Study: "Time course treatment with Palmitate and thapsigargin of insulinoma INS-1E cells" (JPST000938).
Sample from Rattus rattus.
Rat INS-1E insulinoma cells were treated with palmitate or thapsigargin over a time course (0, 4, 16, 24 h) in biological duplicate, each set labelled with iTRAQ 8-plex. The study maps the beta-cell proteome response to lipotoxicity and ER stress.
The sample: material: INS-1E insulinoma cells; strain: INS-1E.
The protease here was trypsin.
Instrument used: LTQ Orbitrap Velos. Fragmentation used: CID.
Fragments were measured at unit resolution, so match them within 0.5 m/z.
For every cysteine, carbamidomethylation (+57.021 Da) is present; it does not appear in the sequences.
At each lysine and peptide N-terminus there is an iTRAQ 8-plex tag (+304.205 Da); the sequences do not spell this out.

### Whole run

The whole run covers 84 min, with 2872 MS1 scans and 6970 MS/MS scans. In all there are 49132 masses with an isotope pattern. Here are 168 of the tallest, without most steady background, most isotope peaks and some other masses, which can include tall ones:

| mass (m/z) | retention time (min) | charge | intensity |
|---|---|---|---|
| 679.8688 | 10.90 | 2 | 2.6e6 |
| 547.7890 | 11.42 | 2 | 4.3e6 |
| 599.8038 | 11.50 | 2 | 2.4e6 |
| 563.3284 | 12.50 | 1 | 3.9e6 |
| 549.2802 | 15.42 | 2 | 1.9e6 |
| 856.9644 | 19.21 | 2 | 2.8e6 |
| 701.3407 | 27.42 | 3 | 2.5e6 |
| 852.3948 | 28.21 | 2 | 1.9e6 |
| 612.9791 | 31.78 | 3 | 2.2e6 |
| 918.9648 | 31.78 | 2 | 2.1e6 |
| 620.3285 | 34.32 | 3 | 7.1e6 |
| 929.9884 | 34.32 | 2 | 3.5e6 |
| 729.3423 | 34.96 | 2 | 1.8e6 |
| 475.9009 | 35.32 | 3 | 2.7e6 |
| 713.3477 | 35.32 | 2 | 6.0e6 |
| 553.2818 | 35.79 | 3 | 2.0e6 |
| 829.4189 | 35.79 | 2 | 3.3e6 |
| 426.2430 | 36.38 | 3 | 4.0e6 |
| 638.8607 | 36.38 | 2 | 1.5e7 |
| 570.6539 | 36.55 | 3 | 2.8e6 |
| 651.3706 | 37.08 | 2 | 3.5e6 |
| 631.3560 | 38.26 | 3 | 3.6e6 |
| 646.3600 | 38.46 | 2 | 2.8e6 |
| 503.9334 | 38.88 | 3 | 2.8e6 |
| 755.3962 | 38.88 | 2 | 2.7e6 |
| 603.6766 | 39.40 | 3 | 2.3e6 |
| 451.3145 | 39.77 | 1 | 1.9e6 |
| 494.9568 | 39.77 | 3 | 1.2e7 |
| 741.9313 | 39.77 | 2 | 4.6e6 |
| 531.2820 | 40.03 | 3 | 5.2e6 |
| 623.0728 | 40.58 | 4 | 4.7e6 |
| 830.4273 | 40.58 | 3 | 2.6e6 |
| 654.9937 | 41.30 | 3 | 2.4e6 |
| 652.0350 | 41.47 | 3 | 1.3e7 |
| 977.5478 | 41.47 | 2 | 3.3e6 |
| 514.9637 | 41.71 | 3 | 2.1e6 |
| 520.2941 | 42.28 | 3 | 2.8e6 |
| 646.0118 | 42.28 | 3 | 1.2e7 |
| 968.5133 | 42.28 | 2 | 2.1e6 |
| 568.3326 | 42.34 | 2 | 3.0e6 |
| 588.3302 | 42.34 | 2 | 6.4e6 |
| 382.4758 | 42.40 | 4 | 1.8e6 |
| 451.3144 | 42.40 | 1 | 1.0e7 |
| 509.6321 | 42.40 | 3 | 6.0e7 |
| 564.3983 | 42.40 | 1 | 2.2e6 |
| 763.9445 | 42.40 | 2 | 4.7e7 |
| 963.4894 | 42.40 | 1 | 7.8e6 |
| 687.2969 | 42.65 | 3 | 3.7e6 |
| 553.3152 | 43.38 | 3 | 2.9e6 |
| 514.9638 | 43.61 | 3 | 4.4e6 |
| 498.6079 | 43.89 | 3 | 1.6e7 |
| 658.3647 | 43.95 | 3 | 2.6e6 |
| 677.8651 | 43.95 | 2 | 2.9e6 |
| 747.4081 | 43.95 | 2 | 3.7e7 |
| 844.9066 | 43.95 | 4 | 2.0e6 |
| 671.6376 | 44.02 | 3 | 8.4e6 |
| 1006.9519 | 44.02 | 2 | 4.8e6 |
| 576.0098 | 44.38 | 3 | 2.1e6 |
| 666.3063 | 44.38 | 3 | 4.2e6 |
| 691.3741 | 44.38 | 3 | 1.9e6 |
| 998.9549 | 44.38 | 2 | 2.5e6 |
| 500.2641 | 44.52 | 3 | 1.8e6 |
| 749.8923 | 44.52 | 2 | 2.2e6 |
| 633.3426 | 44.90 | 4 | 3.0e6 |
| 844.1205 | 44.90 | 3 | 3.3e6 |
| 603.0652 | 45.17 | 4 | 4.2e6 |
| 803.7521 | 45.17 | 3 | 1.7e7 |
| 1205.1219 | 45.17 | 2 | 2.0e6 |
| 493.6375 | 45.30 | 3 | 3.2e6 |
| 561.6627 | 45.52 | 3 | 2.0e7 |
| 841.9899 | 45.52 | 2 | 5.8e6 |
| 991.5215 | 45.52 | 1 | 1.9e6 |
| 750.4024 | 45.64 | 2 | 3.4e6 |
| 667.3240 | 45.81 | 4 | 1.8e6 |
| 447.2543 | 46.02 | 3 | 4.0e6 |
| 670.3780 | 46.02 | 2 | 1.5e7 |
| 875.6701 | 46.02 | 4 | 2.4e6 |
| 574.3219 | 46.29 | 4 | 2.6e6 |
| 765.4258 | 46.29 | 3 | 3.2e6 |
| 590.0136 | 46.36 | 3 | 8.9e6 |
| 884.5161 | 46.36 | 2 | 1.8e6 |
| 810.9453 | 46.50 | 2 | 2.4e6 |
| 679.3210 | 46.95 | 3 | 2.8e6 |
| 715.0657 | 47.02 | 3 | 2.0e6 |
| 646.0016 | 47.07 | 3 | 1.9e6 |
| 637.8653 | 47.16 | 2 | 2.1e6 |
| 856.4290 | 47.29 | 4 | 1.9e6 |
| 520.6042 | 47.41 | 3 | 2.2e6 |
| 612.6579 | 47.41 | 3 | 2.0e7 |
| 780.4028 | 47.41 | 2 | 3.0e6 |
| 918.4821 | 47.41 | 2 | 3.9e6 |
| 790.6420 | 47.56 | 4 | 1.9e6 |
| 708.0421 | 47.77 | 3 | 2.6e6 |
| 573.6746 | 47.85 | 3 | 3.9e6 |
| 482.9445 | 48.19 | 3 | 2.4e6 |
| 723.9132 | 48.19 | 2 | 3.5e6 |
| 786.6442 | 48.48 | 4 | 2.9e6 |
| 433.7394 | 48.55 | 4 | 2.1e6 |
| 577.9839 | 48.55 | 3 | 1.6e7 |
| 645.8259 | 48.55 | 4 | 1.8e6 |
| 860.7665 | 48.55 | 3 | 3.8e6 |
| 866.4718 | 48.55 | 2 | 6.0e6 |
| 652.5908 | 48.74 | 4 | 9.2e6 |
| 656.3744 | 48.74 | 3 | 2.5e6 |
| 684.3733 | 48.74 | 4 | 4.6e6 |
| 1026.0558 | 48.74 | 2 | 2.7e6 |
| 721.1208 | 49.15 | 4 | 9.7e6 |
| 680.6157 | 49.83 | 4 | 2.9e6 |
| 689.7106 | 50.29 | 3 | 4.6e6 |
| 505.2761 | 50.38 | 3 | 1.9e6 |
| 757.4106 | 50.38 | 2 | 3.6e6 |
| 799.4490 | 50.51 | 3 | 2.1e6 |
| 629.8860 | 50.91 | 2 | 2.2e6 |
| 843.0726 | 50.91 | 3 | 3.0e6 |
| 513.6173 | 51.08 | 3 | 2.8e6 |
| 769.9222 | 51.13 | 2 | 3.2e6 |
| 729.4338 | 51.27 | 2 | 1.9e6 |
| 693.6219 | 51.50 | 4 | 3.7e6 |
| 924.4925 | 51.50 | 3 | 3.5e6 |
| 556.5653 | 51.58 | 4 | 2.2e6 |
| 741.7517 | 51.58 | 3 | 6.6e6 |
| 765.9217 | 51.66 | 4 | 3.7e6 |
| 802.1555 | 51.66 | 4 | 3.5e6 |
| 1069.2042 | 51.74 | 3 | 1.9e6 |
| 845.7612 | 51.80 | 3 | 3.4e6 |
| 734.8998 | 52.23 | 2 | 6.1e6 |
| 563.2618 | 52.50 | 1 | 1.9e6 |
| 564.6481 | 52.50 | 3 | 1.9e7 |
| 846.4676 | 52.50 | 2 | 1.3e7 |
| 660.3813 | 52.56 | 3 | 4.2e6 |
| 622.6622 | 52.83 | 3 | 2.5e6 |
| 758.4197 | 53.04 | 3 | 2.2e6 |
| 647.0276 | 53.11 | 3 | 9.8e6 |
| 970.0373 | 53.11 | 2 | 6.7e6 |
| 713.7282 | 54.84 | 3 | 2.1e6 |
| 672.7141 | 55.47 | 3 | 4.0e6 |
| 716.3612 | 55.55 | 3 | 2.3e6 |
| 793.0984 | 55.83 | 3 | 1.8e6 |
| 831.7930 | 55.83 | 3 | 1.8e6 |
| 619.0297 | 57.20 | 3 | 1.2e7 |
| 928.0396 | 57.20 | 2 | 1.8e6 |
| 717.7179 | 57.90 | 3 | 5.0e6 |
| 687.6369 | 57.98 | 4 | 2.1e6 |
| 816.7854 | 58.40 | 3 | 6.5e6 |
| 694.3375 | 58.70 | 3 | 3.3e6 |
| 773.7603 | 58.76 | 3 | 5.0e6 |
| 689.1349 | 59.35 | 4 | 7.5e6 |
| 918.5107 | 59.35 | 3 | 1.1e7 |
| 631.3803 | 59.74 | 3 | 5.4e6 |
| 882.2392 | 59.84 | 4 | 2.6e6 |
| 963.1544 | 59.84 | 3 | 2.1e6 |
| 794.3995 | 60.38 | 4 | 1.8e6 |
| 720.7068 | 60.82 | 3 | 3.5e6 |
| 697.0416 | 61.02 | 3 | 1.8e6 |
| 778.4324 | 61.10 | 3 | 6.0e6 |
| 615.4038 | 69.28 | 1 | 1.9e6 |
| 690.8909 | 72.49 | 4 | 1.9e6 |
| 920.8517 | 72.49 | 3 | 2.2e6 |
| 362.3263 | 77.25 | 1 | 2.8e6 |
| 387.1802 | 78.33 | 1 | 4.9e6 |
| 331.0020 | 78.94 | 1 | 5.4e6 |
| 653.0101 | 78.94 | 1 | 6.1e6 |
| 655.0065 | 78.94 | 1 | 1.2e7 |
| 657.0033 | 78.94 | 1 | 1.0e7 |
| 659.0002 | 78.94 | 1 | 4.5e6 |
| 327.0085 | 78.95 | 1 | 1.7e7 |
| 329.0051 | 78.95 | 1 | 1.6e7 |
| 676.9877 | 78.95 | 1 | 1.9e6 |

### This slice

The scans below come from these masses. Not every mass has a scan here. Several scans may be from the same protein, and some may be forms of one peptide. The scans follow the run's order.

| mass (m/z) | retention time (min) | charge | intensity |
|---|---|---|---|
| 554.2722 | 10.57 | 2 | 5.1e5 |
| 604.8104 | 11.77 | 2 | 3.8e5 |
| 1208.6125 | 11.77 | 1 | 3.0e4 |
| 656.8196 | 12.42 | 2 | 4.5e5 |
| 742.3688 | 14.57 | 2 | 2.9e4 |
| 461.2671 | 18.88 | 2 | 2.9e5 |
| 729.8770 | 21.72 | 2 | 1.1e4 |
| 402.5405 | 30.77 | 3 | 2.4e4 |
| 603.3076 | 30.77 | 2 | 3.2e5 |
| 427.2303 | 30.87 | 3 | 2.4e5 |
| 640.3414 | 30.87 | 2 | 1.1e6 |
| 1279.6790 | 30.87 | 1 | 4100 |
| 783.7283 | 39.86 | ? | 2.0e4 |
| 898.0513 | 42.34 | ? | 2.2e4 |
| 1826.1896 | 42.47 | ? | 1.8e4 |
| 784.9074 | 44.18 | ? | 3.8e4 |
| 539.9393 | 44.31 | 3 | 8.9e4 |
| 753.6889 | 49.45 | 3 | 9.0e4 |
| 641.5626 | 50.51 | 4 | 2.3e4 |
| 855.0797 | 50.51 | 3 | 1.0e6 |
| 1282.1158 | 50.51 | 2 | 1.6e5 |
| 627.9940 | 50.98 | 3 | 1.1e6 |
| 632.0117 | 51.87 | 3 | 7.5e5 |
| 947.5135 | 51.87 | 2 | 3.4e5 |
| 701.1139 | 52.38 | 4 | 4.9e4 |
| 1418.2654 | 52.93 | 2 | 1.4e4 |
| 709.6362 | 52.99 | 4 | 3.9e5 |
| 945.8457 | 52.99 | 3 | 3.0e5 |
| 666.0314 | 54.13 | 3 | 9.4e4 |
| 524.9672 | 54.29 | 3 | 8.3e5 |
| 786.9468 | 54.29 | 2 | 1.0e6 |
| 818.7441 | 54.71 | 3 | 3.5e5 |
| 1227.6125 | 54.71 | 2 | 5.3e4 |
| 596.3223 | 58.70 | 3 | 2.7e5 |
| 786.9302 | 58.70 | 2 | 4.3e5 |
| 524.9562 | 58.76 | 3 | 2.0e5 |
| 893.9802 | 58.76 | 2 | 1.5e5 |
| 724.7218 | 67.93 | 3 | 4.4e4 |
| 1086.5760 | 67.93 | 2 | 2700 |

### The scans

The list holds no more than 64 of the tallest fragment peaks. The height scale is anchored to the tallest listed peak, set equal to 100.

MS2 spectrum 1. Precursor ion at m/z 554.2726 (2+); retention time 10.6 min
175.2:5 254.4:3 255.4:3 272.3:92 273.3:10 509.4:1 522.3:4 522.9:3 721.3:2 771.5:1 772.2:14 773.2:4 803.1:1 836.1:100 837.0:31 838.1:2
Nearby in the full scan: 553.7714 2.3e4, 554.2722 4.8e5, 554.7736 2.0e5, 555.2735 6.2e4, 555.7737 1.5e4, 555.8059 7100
Best candidate: GM[Oxidation]PDDPR
Estimated confidence: medium
Protein: SWI/SNF-related matrix-associated actin-dependent regulator of chromatin subfamily A member 4 (Smarca4, Q8K1P7, Rattus norvegicus), if the peptide is right
Peak annotations: 175.2 is y1; 254.4 is y2-H2O; 272.3 is y2; 509.4 is b2; 721.3 is b4; 836.1 is b5; 837.0 is b5 M+1

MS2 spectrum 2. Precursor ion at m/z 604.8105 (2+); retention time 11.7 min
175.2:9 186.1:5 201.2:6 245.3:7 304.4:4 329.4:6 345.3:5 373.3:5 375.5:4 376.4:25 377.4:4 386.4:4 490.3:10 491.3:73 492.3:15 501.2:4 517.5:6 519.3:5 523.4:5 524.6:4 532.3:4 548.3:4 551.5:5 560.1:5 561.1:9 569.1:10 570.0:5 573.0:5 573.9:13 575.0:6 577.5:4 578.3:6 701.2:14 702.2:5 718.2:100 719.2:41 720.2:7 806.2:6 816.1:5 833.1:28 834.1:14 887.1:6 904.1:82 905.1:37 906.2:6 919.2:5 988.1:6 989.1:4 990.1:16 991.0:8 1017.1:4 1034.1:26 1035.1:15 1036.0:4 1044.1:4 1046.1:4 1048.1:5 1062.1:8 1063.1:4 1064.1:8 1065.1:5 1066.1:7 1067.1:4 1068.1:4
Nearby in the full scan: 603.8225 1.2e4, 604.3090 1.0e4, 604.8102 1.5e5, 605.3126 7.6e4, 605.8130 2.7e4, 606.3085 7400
Best candidate: ADNNSLDR
Estimated confidence: fairly high
Protein: Transmembrane protein 168 (Tmem168, Q5PQM0, Rattus norvegicus)
Peak annotations: 175.2 is y1; 376.4 is b1; 377.4 is b1 M+1; 490.3 is y4; 491.3 is b2; 492.3 is b2 M+1; 701.2 is b4-H2O or y6-NH3; 718.2 is y6; 719.2 is y6 M+1; 833.1 is y7; 834.1 is y7 M+1

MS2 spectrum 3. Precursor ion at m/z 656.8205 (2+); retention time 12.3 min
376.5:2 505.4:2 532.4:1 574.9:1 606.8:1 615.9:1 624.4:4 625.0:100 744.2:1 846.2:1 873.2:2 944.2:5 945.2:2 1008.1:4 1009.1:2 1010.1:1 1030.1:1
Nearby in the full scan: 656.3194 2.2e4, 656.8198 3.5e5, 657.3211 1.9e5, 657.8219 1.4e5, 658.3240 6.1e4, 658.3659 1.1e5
Best candidate: AEM[Oxidation]EEVER
Estimated confidence: fairly high
Protein: Protein diaphanous homolog 1 (Diaph1, F1M775, Rattus norvegicus)
Peak annotations: 624.4 is a3

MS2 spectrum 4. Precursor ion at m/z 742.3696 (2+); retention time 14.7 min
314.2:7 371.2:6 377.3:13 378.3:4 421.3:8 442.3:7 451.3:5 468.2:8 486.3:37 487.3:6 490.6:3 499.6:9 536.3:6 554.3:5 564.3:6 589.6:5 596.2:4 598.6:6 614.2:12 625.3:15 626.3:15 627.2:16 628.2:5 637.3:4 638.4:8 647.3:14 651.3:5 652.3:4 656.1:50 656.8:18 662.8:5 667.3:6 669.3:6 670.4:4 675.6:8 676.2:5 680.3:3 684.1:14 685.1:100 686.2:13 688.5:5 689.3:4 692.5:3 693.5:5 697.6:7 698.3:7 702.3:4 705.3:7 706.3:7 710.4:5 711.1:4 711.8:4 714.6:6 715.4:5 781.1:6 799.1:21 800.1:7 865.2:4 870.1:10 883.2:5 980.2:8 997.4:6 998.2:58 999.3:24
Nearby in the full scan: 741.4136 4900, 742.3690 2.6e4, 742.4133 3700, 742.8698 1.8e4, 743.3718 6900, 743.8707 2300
Best candidate: HTAAPTDPTDGP
Estimated confidence: high
Protein: Proteolipid protein 2 (Plp2, Q6P742, Rattus norvegicus)
Peak annotations: 486.3 is y5; 487.3 is y5 M+1; 499.6 is b7++; 596.2 is b3-H2O; 614.2 is b3; 656.1 is b10++; 667.3 is b4-H2O; 684.1 is y7-H2O; 685.1 is b4; 686.2 is b4 M+1; 781.1 is y8-H2O; 799.1 is y8; 800.1 is y8 M+1; 865.2 is b6-H2O; 870.1 is y9; 883.2 is b6; 980.2 is b7-H2O; 998.2 is b7; 999.3 is b7 M+1

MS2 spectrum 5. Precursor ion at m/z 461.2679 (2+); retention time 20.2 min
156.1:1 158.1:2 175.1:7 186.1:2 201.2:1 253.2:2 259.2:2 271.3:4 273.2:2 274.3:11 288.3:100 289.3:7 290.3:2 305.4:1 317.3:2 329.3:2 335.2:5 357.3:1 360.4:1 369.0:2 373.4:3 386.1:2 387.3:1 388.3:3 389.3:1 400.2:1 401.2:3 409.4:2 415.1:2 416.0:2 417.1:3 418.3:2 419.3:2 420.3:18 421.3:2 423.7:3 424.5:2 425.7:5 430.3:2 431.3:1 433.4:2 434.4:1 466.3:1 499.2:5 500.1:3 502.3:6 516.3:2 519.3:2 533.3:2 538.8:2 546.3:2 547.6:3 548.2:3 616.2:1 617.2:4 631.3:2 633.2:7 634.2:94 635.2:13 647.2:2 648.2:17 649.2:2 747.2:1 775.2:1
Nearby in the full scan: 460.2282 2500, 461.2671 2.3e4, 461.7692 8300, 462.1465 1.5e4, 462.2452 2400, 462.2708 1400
Best candidate: not identified

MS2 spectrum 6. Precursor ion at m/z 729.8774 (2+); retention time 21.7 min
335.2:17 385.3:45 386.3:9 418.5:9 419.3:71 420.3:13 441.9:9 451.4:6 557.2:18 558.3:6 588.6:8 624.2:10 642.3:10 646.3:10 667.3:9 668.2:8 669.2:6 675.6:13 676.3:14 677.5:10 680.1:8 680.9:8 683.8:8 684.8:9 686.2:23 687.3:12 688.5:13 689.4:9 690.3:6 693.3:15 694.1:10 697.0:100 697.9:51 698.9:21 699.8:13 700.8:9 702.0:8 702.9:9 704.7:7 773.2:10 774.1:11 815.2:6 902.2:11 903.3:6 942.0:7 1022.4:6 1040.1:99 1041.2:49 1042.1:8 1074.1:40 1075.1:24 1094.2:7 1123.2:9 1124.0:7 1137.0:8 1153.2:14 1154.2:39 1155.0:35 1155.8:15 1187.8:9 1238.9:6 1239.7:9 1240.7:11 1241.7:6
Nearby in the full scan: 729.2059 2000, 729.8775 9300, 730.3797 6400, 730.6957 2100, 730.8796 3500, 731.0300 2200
Best candidate: NPQEEGDIPR
Estimated confidence: high
Protein: Protein phosphatase 1, regulatory subunit 3F (Ppp1r3f, A0A8I6AHW4, Rattus norvegicus)
Peak annotations: 385.3 is y3; 386.3 is y3 M+1; 419.3 is b1; 420.3 is b1 M+1; 557.2 is y5; 558.3 is y5 M+1; 686.2 is y6; 687.3 is y6 M+1; 773.2 is b4; 815.2 is y7; 902.2 is b5; 903.3 is b5 M+1; 1022.4 is y9-H2O; 1040.1 is y9; 1041.2 is y9 M+1; 1074.1 is b7; 1075.1 is b7 M+1

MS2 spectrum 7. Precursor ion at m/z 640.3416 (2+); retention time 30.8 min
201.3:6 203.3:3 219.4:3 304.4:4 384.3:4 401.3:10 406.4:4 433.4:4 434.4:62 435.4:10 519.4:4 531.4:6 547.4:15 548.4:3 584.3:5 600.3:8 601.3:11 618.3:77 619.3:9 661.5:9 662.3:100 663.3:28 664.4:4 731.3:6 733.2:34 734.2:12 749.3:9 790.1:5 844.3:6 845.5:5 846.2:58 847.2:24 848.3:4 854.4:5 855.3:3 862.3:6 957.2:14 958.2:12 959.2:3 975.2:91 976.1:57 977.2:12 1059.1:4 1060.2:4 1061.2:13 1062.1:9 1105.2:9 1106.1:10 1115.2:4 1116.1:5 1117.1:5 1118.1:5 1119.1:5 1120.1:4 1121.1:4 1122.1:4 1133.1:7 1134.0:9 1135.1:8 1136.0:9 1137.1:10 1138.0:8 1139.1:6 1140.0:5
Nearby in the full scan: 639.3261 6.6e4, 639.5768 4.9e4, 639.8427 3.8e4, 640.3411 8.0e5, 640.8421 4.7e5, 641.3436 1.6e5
Best candidate: EIDSLNER
Estimated confidence: high
Protein: WD repeat-containing protein 37 (Wdr37, A0ABK0LE87, Rattus norvegicus)
Peak annotations: 434.4 is b1; 435.4 is b1 M+1; 519.4 is a2; 531.4 is y4; 547.4 is b2; 548.4 is b2 M+1; 600.3 is y5-H2O; 601.3 is y5-NH3; 618.3 is y5; 619.3 is y5 M+1; 662.3 is b3; 663.3 is b3 M+1; 731.3 is b4-H2O; 733.2 is y6; 734.2 is y6 M+1; 749.3 is b4; 844.3 is b5-H2O; 846.2 is y7; 847.2 is y7 M+1; 862.3 is b5

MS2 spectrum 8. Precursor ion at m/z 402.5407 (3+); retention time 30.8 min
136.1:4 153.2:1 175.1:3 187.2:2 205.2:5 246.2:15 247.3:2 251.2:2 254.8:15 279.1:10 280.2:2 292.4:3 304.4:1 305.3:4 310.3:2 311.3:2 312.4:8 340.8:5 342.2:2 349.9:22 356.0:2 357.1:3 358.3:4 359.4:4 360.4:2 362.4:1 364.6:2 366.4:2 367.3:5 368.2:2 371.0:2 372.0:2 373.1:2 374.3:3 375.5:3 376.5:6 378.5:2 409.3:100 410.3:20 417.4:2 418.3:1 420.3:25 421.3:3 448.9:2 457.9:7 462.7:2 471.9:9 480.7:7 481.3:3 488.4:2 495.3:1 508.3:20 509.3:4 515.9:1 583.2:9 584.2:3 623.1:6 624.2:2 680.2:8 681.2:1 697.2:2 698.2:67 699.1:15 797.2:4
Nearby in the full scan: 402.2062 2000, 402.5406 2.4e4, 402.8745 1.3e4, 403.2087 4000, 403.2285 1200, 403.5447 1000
Best candidate: DYDVYAR
Estimated confidence: high
Protein: Choline-phosphate cytidylyltransferase A (Pcyt1a, P19836, Rattus norvegicus) (or a close relative)
Peak annotations: 136.1 is Imm-Y; 175.1 is y1; 246.2 is y2; 254.8 is y4++; 312.4 is y5++; 349.9 is b3++; 409.3 is y3; 410.3 is y3 M+1; 420.3 is b1; 421.3 is b1 M+1; 471.9 is b5-H2O++; 508.3 is y4; 509.3 is y4 M+1; 583.2 is b2; 584.2 is b2 M+1; 698.2 is b3; 699.1 is b3 M+1

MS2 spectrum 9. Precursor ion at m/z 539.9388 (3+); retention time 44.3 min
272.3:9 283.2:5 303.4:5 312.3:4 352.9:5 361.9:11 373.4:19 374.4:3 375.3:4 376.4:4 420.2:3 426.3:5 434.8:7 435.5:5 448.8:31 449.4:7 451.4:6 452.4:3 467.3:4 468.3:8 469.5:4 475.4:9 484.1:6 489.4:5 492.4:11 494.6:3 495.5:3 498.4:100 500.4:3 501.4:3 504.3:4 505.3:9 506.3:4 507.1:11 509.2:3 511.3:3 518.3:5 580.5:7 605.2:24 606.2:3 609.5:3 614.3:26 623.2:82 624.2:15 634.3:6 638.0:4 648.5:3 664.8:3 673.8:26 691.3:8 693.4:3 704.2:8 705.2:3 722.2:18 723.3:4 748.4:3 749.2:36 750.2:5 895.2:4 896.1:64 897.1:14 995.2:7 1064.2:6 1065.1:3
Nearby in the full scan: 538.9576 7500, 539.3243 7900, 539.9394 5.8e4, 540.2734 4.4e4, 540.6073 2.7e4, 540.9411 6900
Best candidate: AEEDFVSYTPR
Estimated confidence: high
Protein: Paladin (Pald1, D3ZCT5, Rattus norvegicus)
Peak annotations: 272.3 is y2; 361.9 is y6++; 373.4 is y3; 374.4 is y3 M+1; 448.8 is b5++; 492.4 is y8++; 498.4 is b6++; 505.3 is b2; 605.2 is y5-H2O; 614.3 is b8-H2O++; 623.2 is y5 or b8++; 634.3 is b3; 673.8 is b9++; 722.2 is y6 or b10++; 749.2 is b4; 750.2 is b4 M+1; 896.1 is b5; 897.1 is b5 M+1

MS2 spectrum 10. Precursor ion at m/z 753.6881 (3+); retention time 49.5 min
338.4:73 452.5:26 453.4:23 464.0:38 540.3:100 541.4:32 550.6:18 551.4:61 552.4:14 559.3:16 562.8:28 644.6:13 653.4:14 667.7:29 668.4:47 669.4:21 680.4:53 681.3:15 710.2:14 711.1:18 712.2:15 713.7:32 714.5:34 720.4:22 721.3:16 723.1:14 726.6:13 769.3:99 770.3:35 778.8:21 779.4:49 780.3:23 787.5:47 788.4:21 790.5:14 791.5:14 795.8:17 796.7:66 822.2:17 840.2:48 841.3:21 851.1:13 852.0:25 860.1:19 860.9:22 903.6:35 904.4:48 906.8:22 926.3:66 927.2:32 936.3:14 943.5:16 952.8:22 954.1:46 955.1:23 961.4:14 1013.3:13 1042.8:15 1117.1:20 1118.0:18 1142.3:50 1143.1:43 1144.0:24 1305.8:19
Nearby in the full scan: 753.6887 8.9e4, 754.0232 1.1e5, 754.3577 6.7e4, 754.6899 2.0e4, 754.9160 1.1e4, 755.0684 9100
Best candidate: FVEVM[Oxidation]SEYNATQSDYR
Estimated confidence: high
Protein: Syntaxin-1A (Stx1a, P32851, Rattus norvegicus)
Peak annotations: 338.4 is y2; 540.3 is y4; 541.4 is y4 M+1; 551.4 is b2; 552.4 is b2 M+1; 559.3 is y9++; 653.4 is b8++; 667.7 is y11++; 668.4 is y5; 669.4 is y5 M+1; 680.4 is b3; 681.3 is b3 M+1; 710.2 is b9++; 769.3 is y6; 770.3 is y6 M+1; 779.4 is b4; 780.3 is b4 M+1; 787.5 is b11-H2O++; 790.5 is y13++; 796.7 is b11++; 840.2 is y7; 841.3 is y7 M+1; 860.9 is b12++; 904.4 is y15++ or b13++; 961.4 is b14++; 1042.8 is b15++; 1305.8 is b8

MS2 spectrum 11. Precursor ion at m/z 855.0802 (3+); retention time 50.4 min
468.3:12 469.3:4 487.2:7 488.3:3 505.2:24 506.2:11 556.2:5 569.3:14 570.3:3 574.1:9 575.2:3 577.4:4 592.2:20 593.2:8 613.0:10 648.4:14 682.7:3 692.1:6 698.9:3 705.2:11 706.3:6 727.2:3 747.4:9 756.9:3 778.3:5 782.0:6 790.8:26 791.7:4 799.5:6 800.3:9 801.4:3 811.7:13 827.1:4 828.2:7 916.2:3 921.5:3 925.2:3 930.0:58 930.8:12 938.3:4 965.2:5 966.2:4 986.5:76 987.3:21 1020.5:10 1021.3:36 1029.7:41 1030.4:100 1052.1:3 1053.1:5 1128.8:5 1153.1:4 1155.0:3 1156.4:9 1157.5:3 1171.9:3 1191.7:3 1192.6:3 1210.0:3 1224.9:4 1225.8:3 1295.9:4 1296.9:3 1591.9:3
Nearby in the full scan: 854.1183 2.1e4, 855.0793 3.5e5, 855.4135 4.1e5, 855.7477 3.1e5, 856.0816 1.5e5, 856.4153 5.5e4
Best candidate: YTPSGQSGAAASESLFISN[Deamidated]HAY
Estimated confidence: fairly high
Protein: Fructose-bisphosphate aldolase A (Aldoa, P05065, Rattus norvegicus)
Peak annotations: 468.3 is b1; 469.3 is b1 M+1; 487.2 is y4-H2O; 488.3 is y4-H2O M+1; 505.2 is y4; 569.3 is b2; 570.3 is b2 M+1; 574.1 is y5-H2O; 592.2 is y5; 593.2 is y5 M+1; 613.0 is b10++; 648.4 is b11++ or b3-H2O; 705.2 is y6; 706.3 is y6 M+1; 747.4 is b13-H2O++; 790.8 is b14-H2O++; 800.3 is b14++; 930.0 is b16++; 938.3 is b6; 986.5 is b17++; 1021.3 is b18-H2O++; 1030.4 is b18++; 1156.4 is b20++; 1191.7 is b21++

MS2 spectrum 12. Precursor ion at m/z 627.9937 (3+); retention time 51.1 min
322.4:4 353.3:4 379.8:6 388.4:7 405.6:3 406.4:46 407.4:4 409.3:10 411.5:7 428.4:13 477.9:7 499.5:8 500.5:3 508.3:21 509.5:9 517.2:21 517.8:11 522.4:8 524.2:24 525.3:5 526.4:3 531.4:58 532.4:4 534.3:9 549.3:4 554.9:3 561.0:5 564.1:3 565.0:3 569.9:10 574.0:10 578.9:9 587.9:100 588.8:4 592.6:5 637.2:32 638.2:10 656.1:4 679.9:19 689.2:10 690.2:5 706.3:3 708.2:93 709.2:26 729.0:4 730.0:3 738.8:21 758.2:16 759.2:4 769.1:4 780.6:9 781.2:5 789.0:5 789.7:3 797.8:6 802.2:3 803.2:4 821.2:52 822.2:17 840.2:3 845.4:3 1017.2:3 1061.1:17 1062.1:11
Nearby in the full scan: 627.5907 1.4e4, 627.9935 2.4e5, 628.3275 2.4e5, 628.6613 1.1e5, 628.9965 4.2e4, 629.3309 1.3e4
Best candidate: TPADCP[Oxidation]VIAIDSFR
Estimated confidence: low
Runners-up: TP[Oxidation]ADCPVIAIDSFR (very low)
The doubt is over which residue is modified.
Protein: Endoplasmic reticulum resident protein 44 (Erp44, A6KJF6, Rattus norvegicus), if the peptide is right
Peak annotations, assuming the first: 406.4 is b1; 407.4 is b1 M+1; 409.3 is y3; 508.3 is y9-H2O++; 517.2 is y9++; 524.2 is y4; 525.3 is y4 M+1; 531.4 is b7++; 574.0 is b3; 578.9 is b8-H2O++; 587.9 is b8++; 637.2 is y5; 638.2 is y5 M+1; 679.9 is b10++; 689.2 is b4; 708.2 is y6; 709.2 is y6 M+1; 738.8 is y13++; 780.6 is b12++; 821.2 is y7; 822.2 is y7 M+1

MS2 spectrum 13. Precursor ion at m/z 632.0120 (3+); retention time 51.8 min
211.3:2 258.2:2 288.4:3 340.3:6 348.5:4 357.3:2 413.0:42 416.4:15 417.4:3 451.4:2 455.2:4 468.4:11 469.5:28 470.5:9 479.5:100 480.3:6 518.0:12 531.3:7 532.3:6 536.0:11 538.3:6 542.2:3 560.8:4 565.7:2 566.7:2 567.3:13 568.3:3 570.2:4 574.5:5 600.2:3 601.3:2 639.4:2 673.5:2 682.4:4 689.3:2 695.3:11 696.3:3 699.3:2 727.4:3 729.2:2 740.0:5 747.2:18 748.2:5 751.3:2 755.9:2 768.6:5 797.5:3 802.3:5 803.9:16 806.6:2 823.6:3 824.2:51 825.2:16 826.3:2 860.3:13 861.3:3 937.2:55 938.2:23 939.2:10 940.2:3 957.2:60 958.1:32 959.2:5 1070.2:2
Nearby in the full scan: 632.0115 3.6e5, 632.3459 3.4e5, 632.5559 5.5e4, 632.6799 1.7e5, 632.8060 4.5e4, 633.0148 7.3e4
Best candidate: YVQELPLESDGALR
Estimated confidence: high
Protein: von Willebrand factor A domain-containing protein 5A (Vwa5a, Q75WE7, Rattus norvegicus)
Peak annotations: 416.4 is y4; 417.4 is y4 M+1; 468.4 is b1; 479.5 is y9++; 518.0 is b6++; 531.3 is y5; 536.0 is y10++; 567.3 is b2; 568.3 is b2 M+1; 682.4 is b9++; 695.3 is b3; 696.3 is b3 M+1; 740.0 is b10++; 747.2 is y7; 748.2 is y7 M+1; 803.9 is b12++; 824.2 is b4; 825.2 is b4 M+1; 860.3 is y8 or b13++; 937.2 is b5; 938.2 is b5 M+1; 957.2 is y9; 958.1 is y9 M+1

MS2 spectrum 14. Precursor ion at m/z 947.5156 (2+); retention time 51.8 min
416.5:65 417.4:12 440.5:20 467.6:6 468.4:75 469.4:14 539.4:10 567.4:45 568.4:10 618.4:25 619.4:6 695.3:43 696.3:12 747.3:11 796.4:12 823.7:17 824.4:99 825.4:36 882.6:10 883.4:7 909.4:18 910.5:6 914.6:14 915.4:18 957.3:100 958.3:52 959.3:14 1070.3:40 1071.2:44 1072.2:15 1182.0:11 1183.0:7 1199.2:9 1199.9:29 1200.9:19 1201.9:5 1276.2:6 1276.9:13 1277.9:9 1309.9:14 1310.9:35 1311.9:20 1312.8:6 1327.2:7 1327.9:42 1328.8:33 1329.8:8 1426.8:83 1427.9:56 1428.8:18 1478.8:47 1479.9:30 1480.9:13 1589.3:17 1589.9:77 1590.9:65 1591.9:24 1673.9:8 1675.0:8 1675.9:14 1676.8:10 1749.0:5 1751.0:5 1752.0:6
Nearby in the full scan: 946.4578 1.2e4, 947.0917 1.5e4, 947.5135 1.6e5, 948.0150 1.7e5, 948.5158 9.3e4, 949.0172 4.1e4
Same neutral mass as scan 13, in a different charge state and at about the same time. Shared peaks include scan 13's b1, b2, b3, b4, y4, y7 and y9.
Best candidate: YVQELPLESDGALR
Estimated confidence: high
Protein: von Willebrand factor A domain-containing protein 5A (Vwa5a, Q75WE7, Rattus norvegicus)
Peak annotations: 416.5 is y4; 417.4 is y4 M+1; 440.5 is a1; 468.4 is b1; 469.4 is b1 M+1; 539.4 is a2; 567.4 is b2; 568.4 is b2 M+1; 618.4 is y6; 619.4 is y6 M+1; 695.3 is b3; 696.3 is b3 M+1; 747.3 is y7; 796.4 is a4; 824.4 is b4; 825.4 is b4 M+1; 909.4 is a5; 957.3 is y9; 958.3 is y9 M+1; 1070.3 is y10; 1276.9 is b8; 1277.9 is b8 M+1; 1327.9 is y12; 1328.8 is y12 M+1; 1426.8 is y13; 1427.9 is y13 M+1; 1478.8 is b10; 1479.9 is b10 M+1

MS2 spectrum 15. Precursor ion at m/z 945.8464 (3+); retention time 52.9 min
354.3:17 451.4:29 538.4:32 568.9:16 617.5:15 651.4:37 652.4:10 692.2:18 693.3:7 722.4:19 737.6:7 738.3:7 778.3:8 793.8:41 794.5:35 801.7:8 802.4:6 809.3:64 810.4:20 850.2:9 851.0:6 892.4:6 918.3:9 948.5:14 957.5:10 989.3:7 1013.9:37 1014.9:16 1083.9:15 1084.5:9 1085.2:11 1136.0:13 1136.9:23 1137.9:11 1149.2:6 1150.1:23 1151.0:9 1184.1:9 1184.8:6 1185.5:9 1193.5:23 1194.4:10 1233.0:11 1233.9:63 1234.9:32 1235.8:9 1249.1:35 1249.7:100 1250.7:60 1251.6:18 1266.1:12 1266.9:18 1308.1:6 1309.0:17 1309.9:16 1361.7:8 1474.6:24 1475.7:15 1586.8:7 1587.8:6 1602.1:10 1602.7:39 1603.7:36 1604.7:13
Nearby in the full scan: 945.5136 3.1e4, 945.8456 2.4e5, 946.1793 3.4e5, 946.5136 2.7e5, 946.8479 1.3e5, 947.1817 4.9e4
Best candidate: EEEPEAM[Oxidation]LPGAQPTLISAISK
Estimated confidence: high
Protein: Fatty acid synthase (Fasn, P12785, Rattus norvegicus)
Peak annotations: 451.4 is y1; 538.4 is y2; 568.9 is y8++ or b7++; 617.5 is y9++; 651.4 is y3; 652.4 is y3 M+1; 692.2 is b3; 722.4 is y4; 738.3 is b11++; 793.8 is y13++; 802.4 is b12++; 809.3 is y5; 810.4 is y5 M+1; 918.3 is b5; 948.5 is b15-H2O++; 957.5 is b15++; 989.3 is b6; 1013.9 is b16++; 1136.9 is y8 or y19++; 1184.1 is b20-H2O++; 1233.9 is y9; 1234.9 is y9 M+1; 1249.7 is b8; 1250.7 is b8 M+1; 1361.7 is y10; 1474.6 is b11; 1475.7 is b11 M+1; 1586.8 is y13; 1587.8 is y13 M+1; 1602.7 is b12; 1603.7 is b12 M+1

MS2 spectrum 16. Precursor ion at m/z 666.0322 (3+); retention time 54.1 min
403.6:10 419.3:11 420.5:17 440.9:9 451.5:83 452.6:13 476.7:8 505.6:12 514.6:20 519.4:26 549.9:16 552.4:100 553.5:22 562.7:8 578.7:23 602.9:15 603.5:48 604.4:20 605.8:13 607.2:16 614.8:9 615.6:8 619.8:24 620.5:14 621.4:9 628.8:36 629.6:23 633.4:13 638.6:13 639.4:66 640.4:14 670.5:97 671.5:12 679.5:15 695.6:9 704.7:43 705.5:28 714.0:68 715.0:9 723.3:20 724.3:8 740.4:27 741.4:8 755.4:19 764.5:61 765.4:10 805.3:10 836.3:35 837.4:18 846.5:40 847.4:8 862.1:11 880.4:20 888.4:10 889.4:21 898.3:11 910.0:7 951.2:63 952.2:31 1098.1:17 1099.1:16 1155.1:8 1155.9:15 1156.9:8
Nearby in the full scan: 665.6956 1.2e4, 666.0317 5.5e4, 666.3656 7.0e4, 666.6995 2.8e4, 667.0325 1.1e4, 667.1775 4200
Best candidate: DVFGLDFGTTSTK
Estimated confidence: high
Protein: Leucine zipper like post translational regulator 1 (Lztr1, A0ABZ3NNP9, Rattus norvegicus)
Peak annotations: 451.5 is y1; 452.6 is y1 M+1; 476.7 is b6++; 519.4 is b2; 549.9 is b7++; 552.4 is y2; 553.5 is y2 M+1; 628.8 is b9++; 639.4 is y3; 640.4 is y3 M+1; 670.5 is b10-H2O++; 679.5 is b10++; 714.0 is b11-H2O++; 740.4 is y4; 741.4 is y4 M+1; 764.5 is b12-H2O++; 836.3 is b5; 837.4 is b5 M+1; 898.3 is y6

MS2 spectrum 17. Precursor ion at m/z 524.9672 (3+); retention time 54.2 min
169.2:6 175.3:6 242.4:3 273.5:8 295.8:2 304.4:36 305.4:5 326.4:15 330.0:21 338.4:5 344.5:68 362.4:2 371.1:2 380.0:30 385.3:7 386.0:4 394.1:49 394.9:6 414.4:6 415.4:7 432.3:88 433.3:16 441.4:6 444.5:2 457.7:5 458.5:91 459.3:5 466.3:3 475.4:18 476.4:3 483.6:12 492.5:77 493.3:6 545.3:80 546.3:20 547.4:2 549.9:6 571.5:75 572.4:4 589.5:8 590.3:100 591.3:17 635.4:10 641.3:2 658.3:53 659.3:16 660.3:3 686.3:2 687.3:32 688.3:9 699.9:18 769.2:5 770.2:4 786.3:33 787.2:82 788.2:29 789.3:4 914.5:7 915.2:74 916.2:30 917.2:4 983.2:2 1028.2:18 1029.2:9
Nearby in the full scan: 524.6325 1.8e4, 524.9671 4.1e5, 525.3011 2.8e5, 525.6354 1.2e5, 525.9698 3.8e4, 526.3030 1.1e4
Best candidate: GLDPVEILQER
Estimated confidence: high
Protein: SWI/SNF-related matrix-associated actin-dependent regulator of chromatin subfamily A member 4 (Smarca4, Q8K1P7, Rattus norvegicus)
Peak annotations: 304.4 is y2; 330.0 is y5++; 394.1 is y6++ or b5++; 432.3 is y3; 433.3 is y3 M+1; 458.5 is b6++; 475.4 is b2; 476.4 is b2 M+1; 483.6 is y8-H2O++ or y8-NH3++; 492.5 is y8++; 545.3 is y4; 546.3 is y4 M+1; 549.9 is y9++; 571.5 is b8++; 590.3 is b3; 591.3 is b3 M+1; 635.4 is b9++; 658.3 is y5; 659.3 is y5 M+1; 687.3 is b4; 688.3 is b4 M+1; 699.9 is b10++; 786.3 is b5; 787.2 is y6; 788.2 is y6 M+1; 915.2 is b6; 916.2 is b6 M+1

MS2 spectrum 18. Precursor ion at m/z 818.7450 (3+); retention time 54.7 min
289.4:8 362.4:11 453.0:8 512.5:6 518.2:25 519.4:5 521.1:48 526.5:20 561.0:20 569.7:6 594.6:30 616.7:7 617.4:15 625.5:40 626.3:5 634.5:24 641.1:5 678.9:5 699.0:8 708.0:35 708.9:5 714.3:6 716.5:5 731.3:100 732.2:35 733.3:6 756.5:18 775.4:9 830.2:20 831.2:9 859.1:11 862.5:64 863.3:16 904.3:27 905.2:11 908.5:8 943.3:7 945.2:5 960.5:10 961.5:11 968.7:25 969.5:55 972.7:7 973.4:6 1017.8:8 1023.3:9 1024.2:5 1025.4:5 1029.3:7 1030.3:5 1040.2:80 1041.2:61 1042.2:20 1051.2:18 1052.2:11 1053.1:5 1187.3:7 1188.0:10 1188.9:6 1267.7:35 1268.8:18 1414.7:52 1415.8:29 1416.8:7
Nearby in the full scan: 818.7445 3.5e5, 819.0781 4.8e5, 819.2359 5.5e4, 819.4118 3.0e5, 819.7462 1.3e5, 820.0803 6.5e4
Best candidate: GPGTSAEFSEFPLVNVNDNR
Estimated confidence: high
Protein: Zinc finger protein 148 (Znf148, Q62806, Rattus norvegicus)
Peak annotations: 518.2 is y4; 519.4 is y4 M+1; 521.1 is y9++; 594.6 is y10++; 617.4 is b4 or y5; 625.5 is b10-H2O++; 634.5 is b10++; 699.0 is b11-H2O++; 708.0 is b11++; 714.3 is y6-NH3; 731.3 is y6; 732.2 is y6 M+1; 756.5 is b12++; 775.4 is b6; 830.2 is y7; 831.2 is y7 M+1; 862.5 is b14++; 904.3 is b7; 905.2 is b7 M+1; 943.3 is y8; 969.5 is b16++; 1040.2 is y9; 1041.2 is y9 M+1; 1051.2 is b8; 1052.2 is b8 M+1; 1267.7 is b10; 1268.8 is b10 M+1; 1414.7 is b11; 1415.8 is b11 M+1

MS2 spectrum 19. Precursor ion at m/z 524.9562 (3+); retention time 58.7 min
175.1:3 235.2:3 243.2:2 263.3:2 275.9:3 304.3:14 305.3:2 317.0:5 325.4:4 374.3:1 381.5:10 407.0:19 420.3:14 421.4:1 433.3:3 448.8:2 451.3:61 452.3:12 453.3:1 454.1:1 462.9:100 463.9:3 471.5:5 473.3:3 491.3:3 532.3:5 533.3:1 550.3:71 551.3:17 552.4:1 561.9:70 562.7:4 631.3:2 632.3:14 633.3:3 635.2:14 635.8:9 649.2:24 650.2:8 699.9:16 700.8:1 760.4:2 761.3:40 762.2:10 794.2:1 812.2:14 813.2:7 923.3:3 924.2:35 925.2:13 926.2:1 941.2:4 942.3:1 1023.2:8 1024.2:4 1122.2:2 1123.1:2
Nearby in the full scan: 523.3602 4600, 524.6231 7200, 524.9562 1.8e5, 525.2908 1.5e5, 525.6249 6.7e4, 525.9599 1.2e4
Best candidate: DVLEYVVFER
Estimated confidence: high
Protein: Large ribosomal subunit protein mL45 (Mrpl45, A0A8I5ZTB9, Rattus norvegicus)
Peak annotations: 175.1 is y1; 304.3 is y2; 407.0 is y6++; 420.3 is b1; 421.4 is b1 M+1; 451.3 is y3; 452.3 is y3 M+1; 462.9 is b5++; 491.3 is a2; 532.3 is y4-H2O; 533.3 is y4-H2O M+1; 550.3 is y4; 551.3 is y4 M+1; 561.9 is b7++; 631.3 is y5-H2O; 632.3 is b3; 633.3 is b3 M+1; 635.2 is b8++; 649.2 is y5; 650.2 is y5 M+1; 699.9 is b9++; 761.3 is b4; 762.2 is b4 M+1; 812.2 is y6; 813.2 is y6 M+1; 923.3 is y7-H2O; 924.2 is b5; 925.2 is b5 M+1

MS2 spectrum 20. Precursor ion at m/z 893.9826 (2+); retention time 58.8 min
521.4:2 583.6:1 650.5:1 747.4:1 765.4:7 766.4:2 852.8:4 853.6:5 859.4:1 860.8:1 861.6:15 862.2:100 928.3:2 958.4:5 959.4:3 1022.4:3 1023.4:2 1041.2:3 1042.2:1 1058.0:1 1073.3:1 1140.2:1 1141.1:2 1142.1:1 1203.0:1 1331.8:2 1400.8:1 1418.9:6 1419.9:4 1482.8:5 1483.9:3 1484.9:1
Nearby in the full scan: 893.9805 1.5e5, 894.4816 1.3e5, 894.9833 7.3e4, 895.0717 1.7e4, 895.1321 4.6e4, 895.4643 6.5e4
Best candidate: SEEDYLVM[Oxidation]IIVR
Estimated confidence: fairly high
Protein: RNA-binding protein 15 (Rbm15, M0R3Z8, Rattus norvegicus)
Peak annotations: 765.4 is b4; 766.4 is b4 M+1; 1022.4 is y8

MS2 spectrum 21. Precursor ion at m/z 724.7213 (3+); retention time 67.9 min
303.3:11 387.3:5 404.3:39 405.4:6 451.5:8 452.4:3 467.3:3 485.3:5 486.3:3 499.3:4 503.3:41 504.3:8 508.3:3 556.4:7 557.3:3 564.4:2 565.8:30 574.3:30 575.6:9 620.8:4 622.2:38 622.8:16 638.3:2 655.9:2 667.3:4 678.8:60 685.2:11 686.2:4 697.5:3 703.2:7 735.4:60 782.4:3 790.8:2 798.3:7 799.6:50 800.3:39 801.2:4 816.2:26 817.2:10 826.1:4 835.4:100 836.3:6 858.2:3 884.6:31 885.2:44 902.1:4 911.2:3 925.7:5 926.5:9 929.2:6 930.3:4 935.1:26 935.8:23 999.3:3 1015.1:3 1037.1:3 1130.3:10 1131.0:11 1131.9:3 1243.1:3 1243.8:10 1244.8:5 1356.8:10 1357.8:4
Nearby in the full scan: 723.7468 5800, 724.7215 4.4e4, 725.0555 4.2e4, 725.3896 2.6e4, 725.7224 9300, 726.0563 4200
Best candidate: GM[Oxidation]EYTLDLLLEAVTQR
Estimated confidence: high
Protein: Hexosyltransferase (Chpf2, D4ADR5, Rattus norvegicus)
Peak annotations: 303.3 is y2; 387.3 is y3-NH3; 404.3 is y3; 405.4 is y3 M+1; 485.3 is y4-H2O; 503.3 is y4; 504.3 is y4 M+1; 556.4 is y5-H2O; 557.3 is y5-H2O M+1; 565.8 is b7++; 574.3 is y5; 622.2 is b8++; 638.3 is b3; 678.8 is b9++; 735.4 is b10++; 800.3 is b11++; 835.4 is b12++; 885.2 is b13++; 926.5 is b14-H2O++; 935.8 is b14++; 1243.8 is b8; 1244.8 is b8 M+1; 1356.8 is b9; 1357.8 is b9 M+1

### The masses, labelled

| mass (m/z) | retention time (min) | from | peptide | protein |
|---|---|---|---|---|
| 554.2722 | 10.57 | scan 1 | GM[Oxidation]PDDPR (uncertain) | Smarca4, if the peptide is right |
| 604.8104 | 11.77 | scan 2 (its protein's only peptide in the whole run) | ADNNSLDR | Tmem168 (rests on one peptide) |
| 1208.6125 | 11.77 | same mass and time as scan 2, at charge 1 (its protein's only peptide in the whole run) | ADNNSLDR | Tmem168 (rests on one peptide) |
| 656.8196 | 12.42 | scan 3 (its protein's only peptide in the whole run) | AEM[Oxidation]EEVER | Diaph1 (rests on one peptide) |
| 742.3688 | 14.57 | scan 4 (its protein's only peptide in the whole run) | HTAAPTDPTDGP | Plp2 (rests on one peptide) |
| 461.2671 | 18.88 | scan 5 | not assigned | - |
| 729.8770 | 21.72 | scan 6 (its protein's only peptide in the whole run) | NPQEEGDIPR | Ppp1r3f (rests on one peptide) |
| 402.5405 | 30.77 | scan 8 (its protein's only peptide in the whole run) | DYDVYAR | Pcyt1a (or a close relative) (rests on one peptide) |
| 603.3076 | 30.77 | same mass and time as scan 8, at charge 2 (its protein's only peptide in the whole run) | DYDVYAR | Pcyt1a (or a close relative) (rests on one peptide) |
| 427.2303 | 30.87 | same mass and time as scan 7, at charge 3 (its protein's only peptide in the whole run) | EIDSLNER | Wdr37 (rests on one peptide) |
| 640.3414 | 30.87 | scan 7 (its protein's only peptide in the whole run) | EIDSLNER | Wdr37 (rests on one peptide) |
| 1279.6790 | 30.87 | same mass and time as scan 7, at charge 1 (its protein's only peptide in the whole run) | EIDSLNER | Wdr37 (rests on one peptide) |
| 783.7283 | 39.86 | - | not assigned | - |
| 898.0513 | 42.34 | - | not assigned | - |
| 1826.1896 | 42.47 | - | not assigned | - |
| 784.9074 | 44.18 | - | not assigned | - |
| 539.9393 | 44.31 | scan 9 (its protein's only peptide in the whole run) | AEEDFVSYTPR | Pald1 (rests on one peptide) |
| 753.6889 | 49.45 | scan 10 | FVEVM[Oxidation]SEYNATQSDYR | Stx1a |
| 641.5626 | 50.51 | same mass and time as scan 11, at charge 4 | YTPSGQSGAAASESLFISN[Deamidated]HAY | Aldoa |
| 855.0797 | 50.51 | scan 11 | YTPSGQSGAAASESLFISN[Deamidated]HAY | Aldoa |
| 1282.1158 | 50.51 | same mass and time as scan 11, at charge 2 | YTPSGQSGAAASESLFISN[Deamidated]HAY | Aldoa |
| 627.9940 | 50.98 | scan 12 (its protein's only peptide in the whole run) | TPADCP[Oxidation]VIAIDSFR (uncertain) | Erp44, if the peptide is right (rests on one peptide) |
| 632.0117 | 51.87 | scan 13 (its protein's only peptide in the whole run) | YVQELPLESDGALR | Vwa5a (rests on one peptide) |
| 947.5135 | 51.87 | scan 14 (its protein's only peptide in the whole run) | YVQELPLESDGALR | Vwa5a (rests on one peptide) |
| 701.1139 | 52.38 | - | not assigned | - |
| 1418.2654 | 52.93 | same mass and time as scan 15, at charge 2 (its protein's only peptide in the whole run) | EEEPEAM[Oxidation]LPGAQPTLISAISK | Fasn (rests on one peptide) |
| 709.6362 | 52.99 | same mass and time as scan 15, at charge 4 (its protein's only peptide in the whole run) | EEEPEAM[Oxidation]LPGAQPTLISAISK | Fasn (rests on one peptide) |
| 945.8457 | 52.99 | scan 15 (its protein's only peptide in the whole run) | EEEPEAM[Oxidation]LPGAQPTLISAISK | Fasn (rests on one peptide) |
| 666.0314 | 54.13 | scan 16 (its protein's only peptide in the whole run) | DVFGLDFGTTSTK | Lztr1 (rests on one peptide) |
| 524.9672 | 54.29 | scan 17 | GLDPVEILQER | Smarca4 |
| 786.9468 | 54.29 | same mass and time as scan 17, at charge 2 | GLDPVEILQER | Smarca4 |
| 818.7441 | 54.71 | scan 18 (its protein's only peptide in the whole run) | GPGTSAEFSEFPLVNVNDNR | Znf148 (rests on one peptide) |
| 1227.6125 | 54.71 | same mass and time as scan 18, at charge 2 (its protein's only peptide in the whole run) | GPGTSAEFSEFPLVNVNDNR | Znf148 (rests on one peptide) |
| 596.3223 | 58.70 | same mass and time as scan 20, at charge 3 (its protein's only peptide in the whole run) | SEEDYLVM[Oxidation]IIVR | Rbm15 (rests on one peptide) |
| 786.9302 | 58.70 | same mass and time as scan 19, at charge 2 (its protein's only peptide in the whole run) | DVLEYVVFER | Mrpl45 (rests on one peptide) |
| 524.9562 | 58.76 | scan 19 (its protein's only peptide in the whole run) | DVLEYVVFER | Mrpl45 (rests on one peptide) |
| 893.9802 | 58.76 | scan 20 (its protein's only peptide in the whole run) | SEEDYLVM[Oxidation]IIVR | Rbm15 (rests on one peptide) |
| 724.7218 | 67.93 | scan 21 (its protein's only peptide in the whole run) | GM[Oxidation]EYTLDLLLEAVTQR | Chpf2 (rests on one peptide) |
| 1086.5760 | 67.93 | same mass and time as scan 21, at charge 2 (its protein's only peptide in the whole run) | GM[Oxidation]EYTLDLLLEAVTQR | Chpf2 (rests on one peptide) |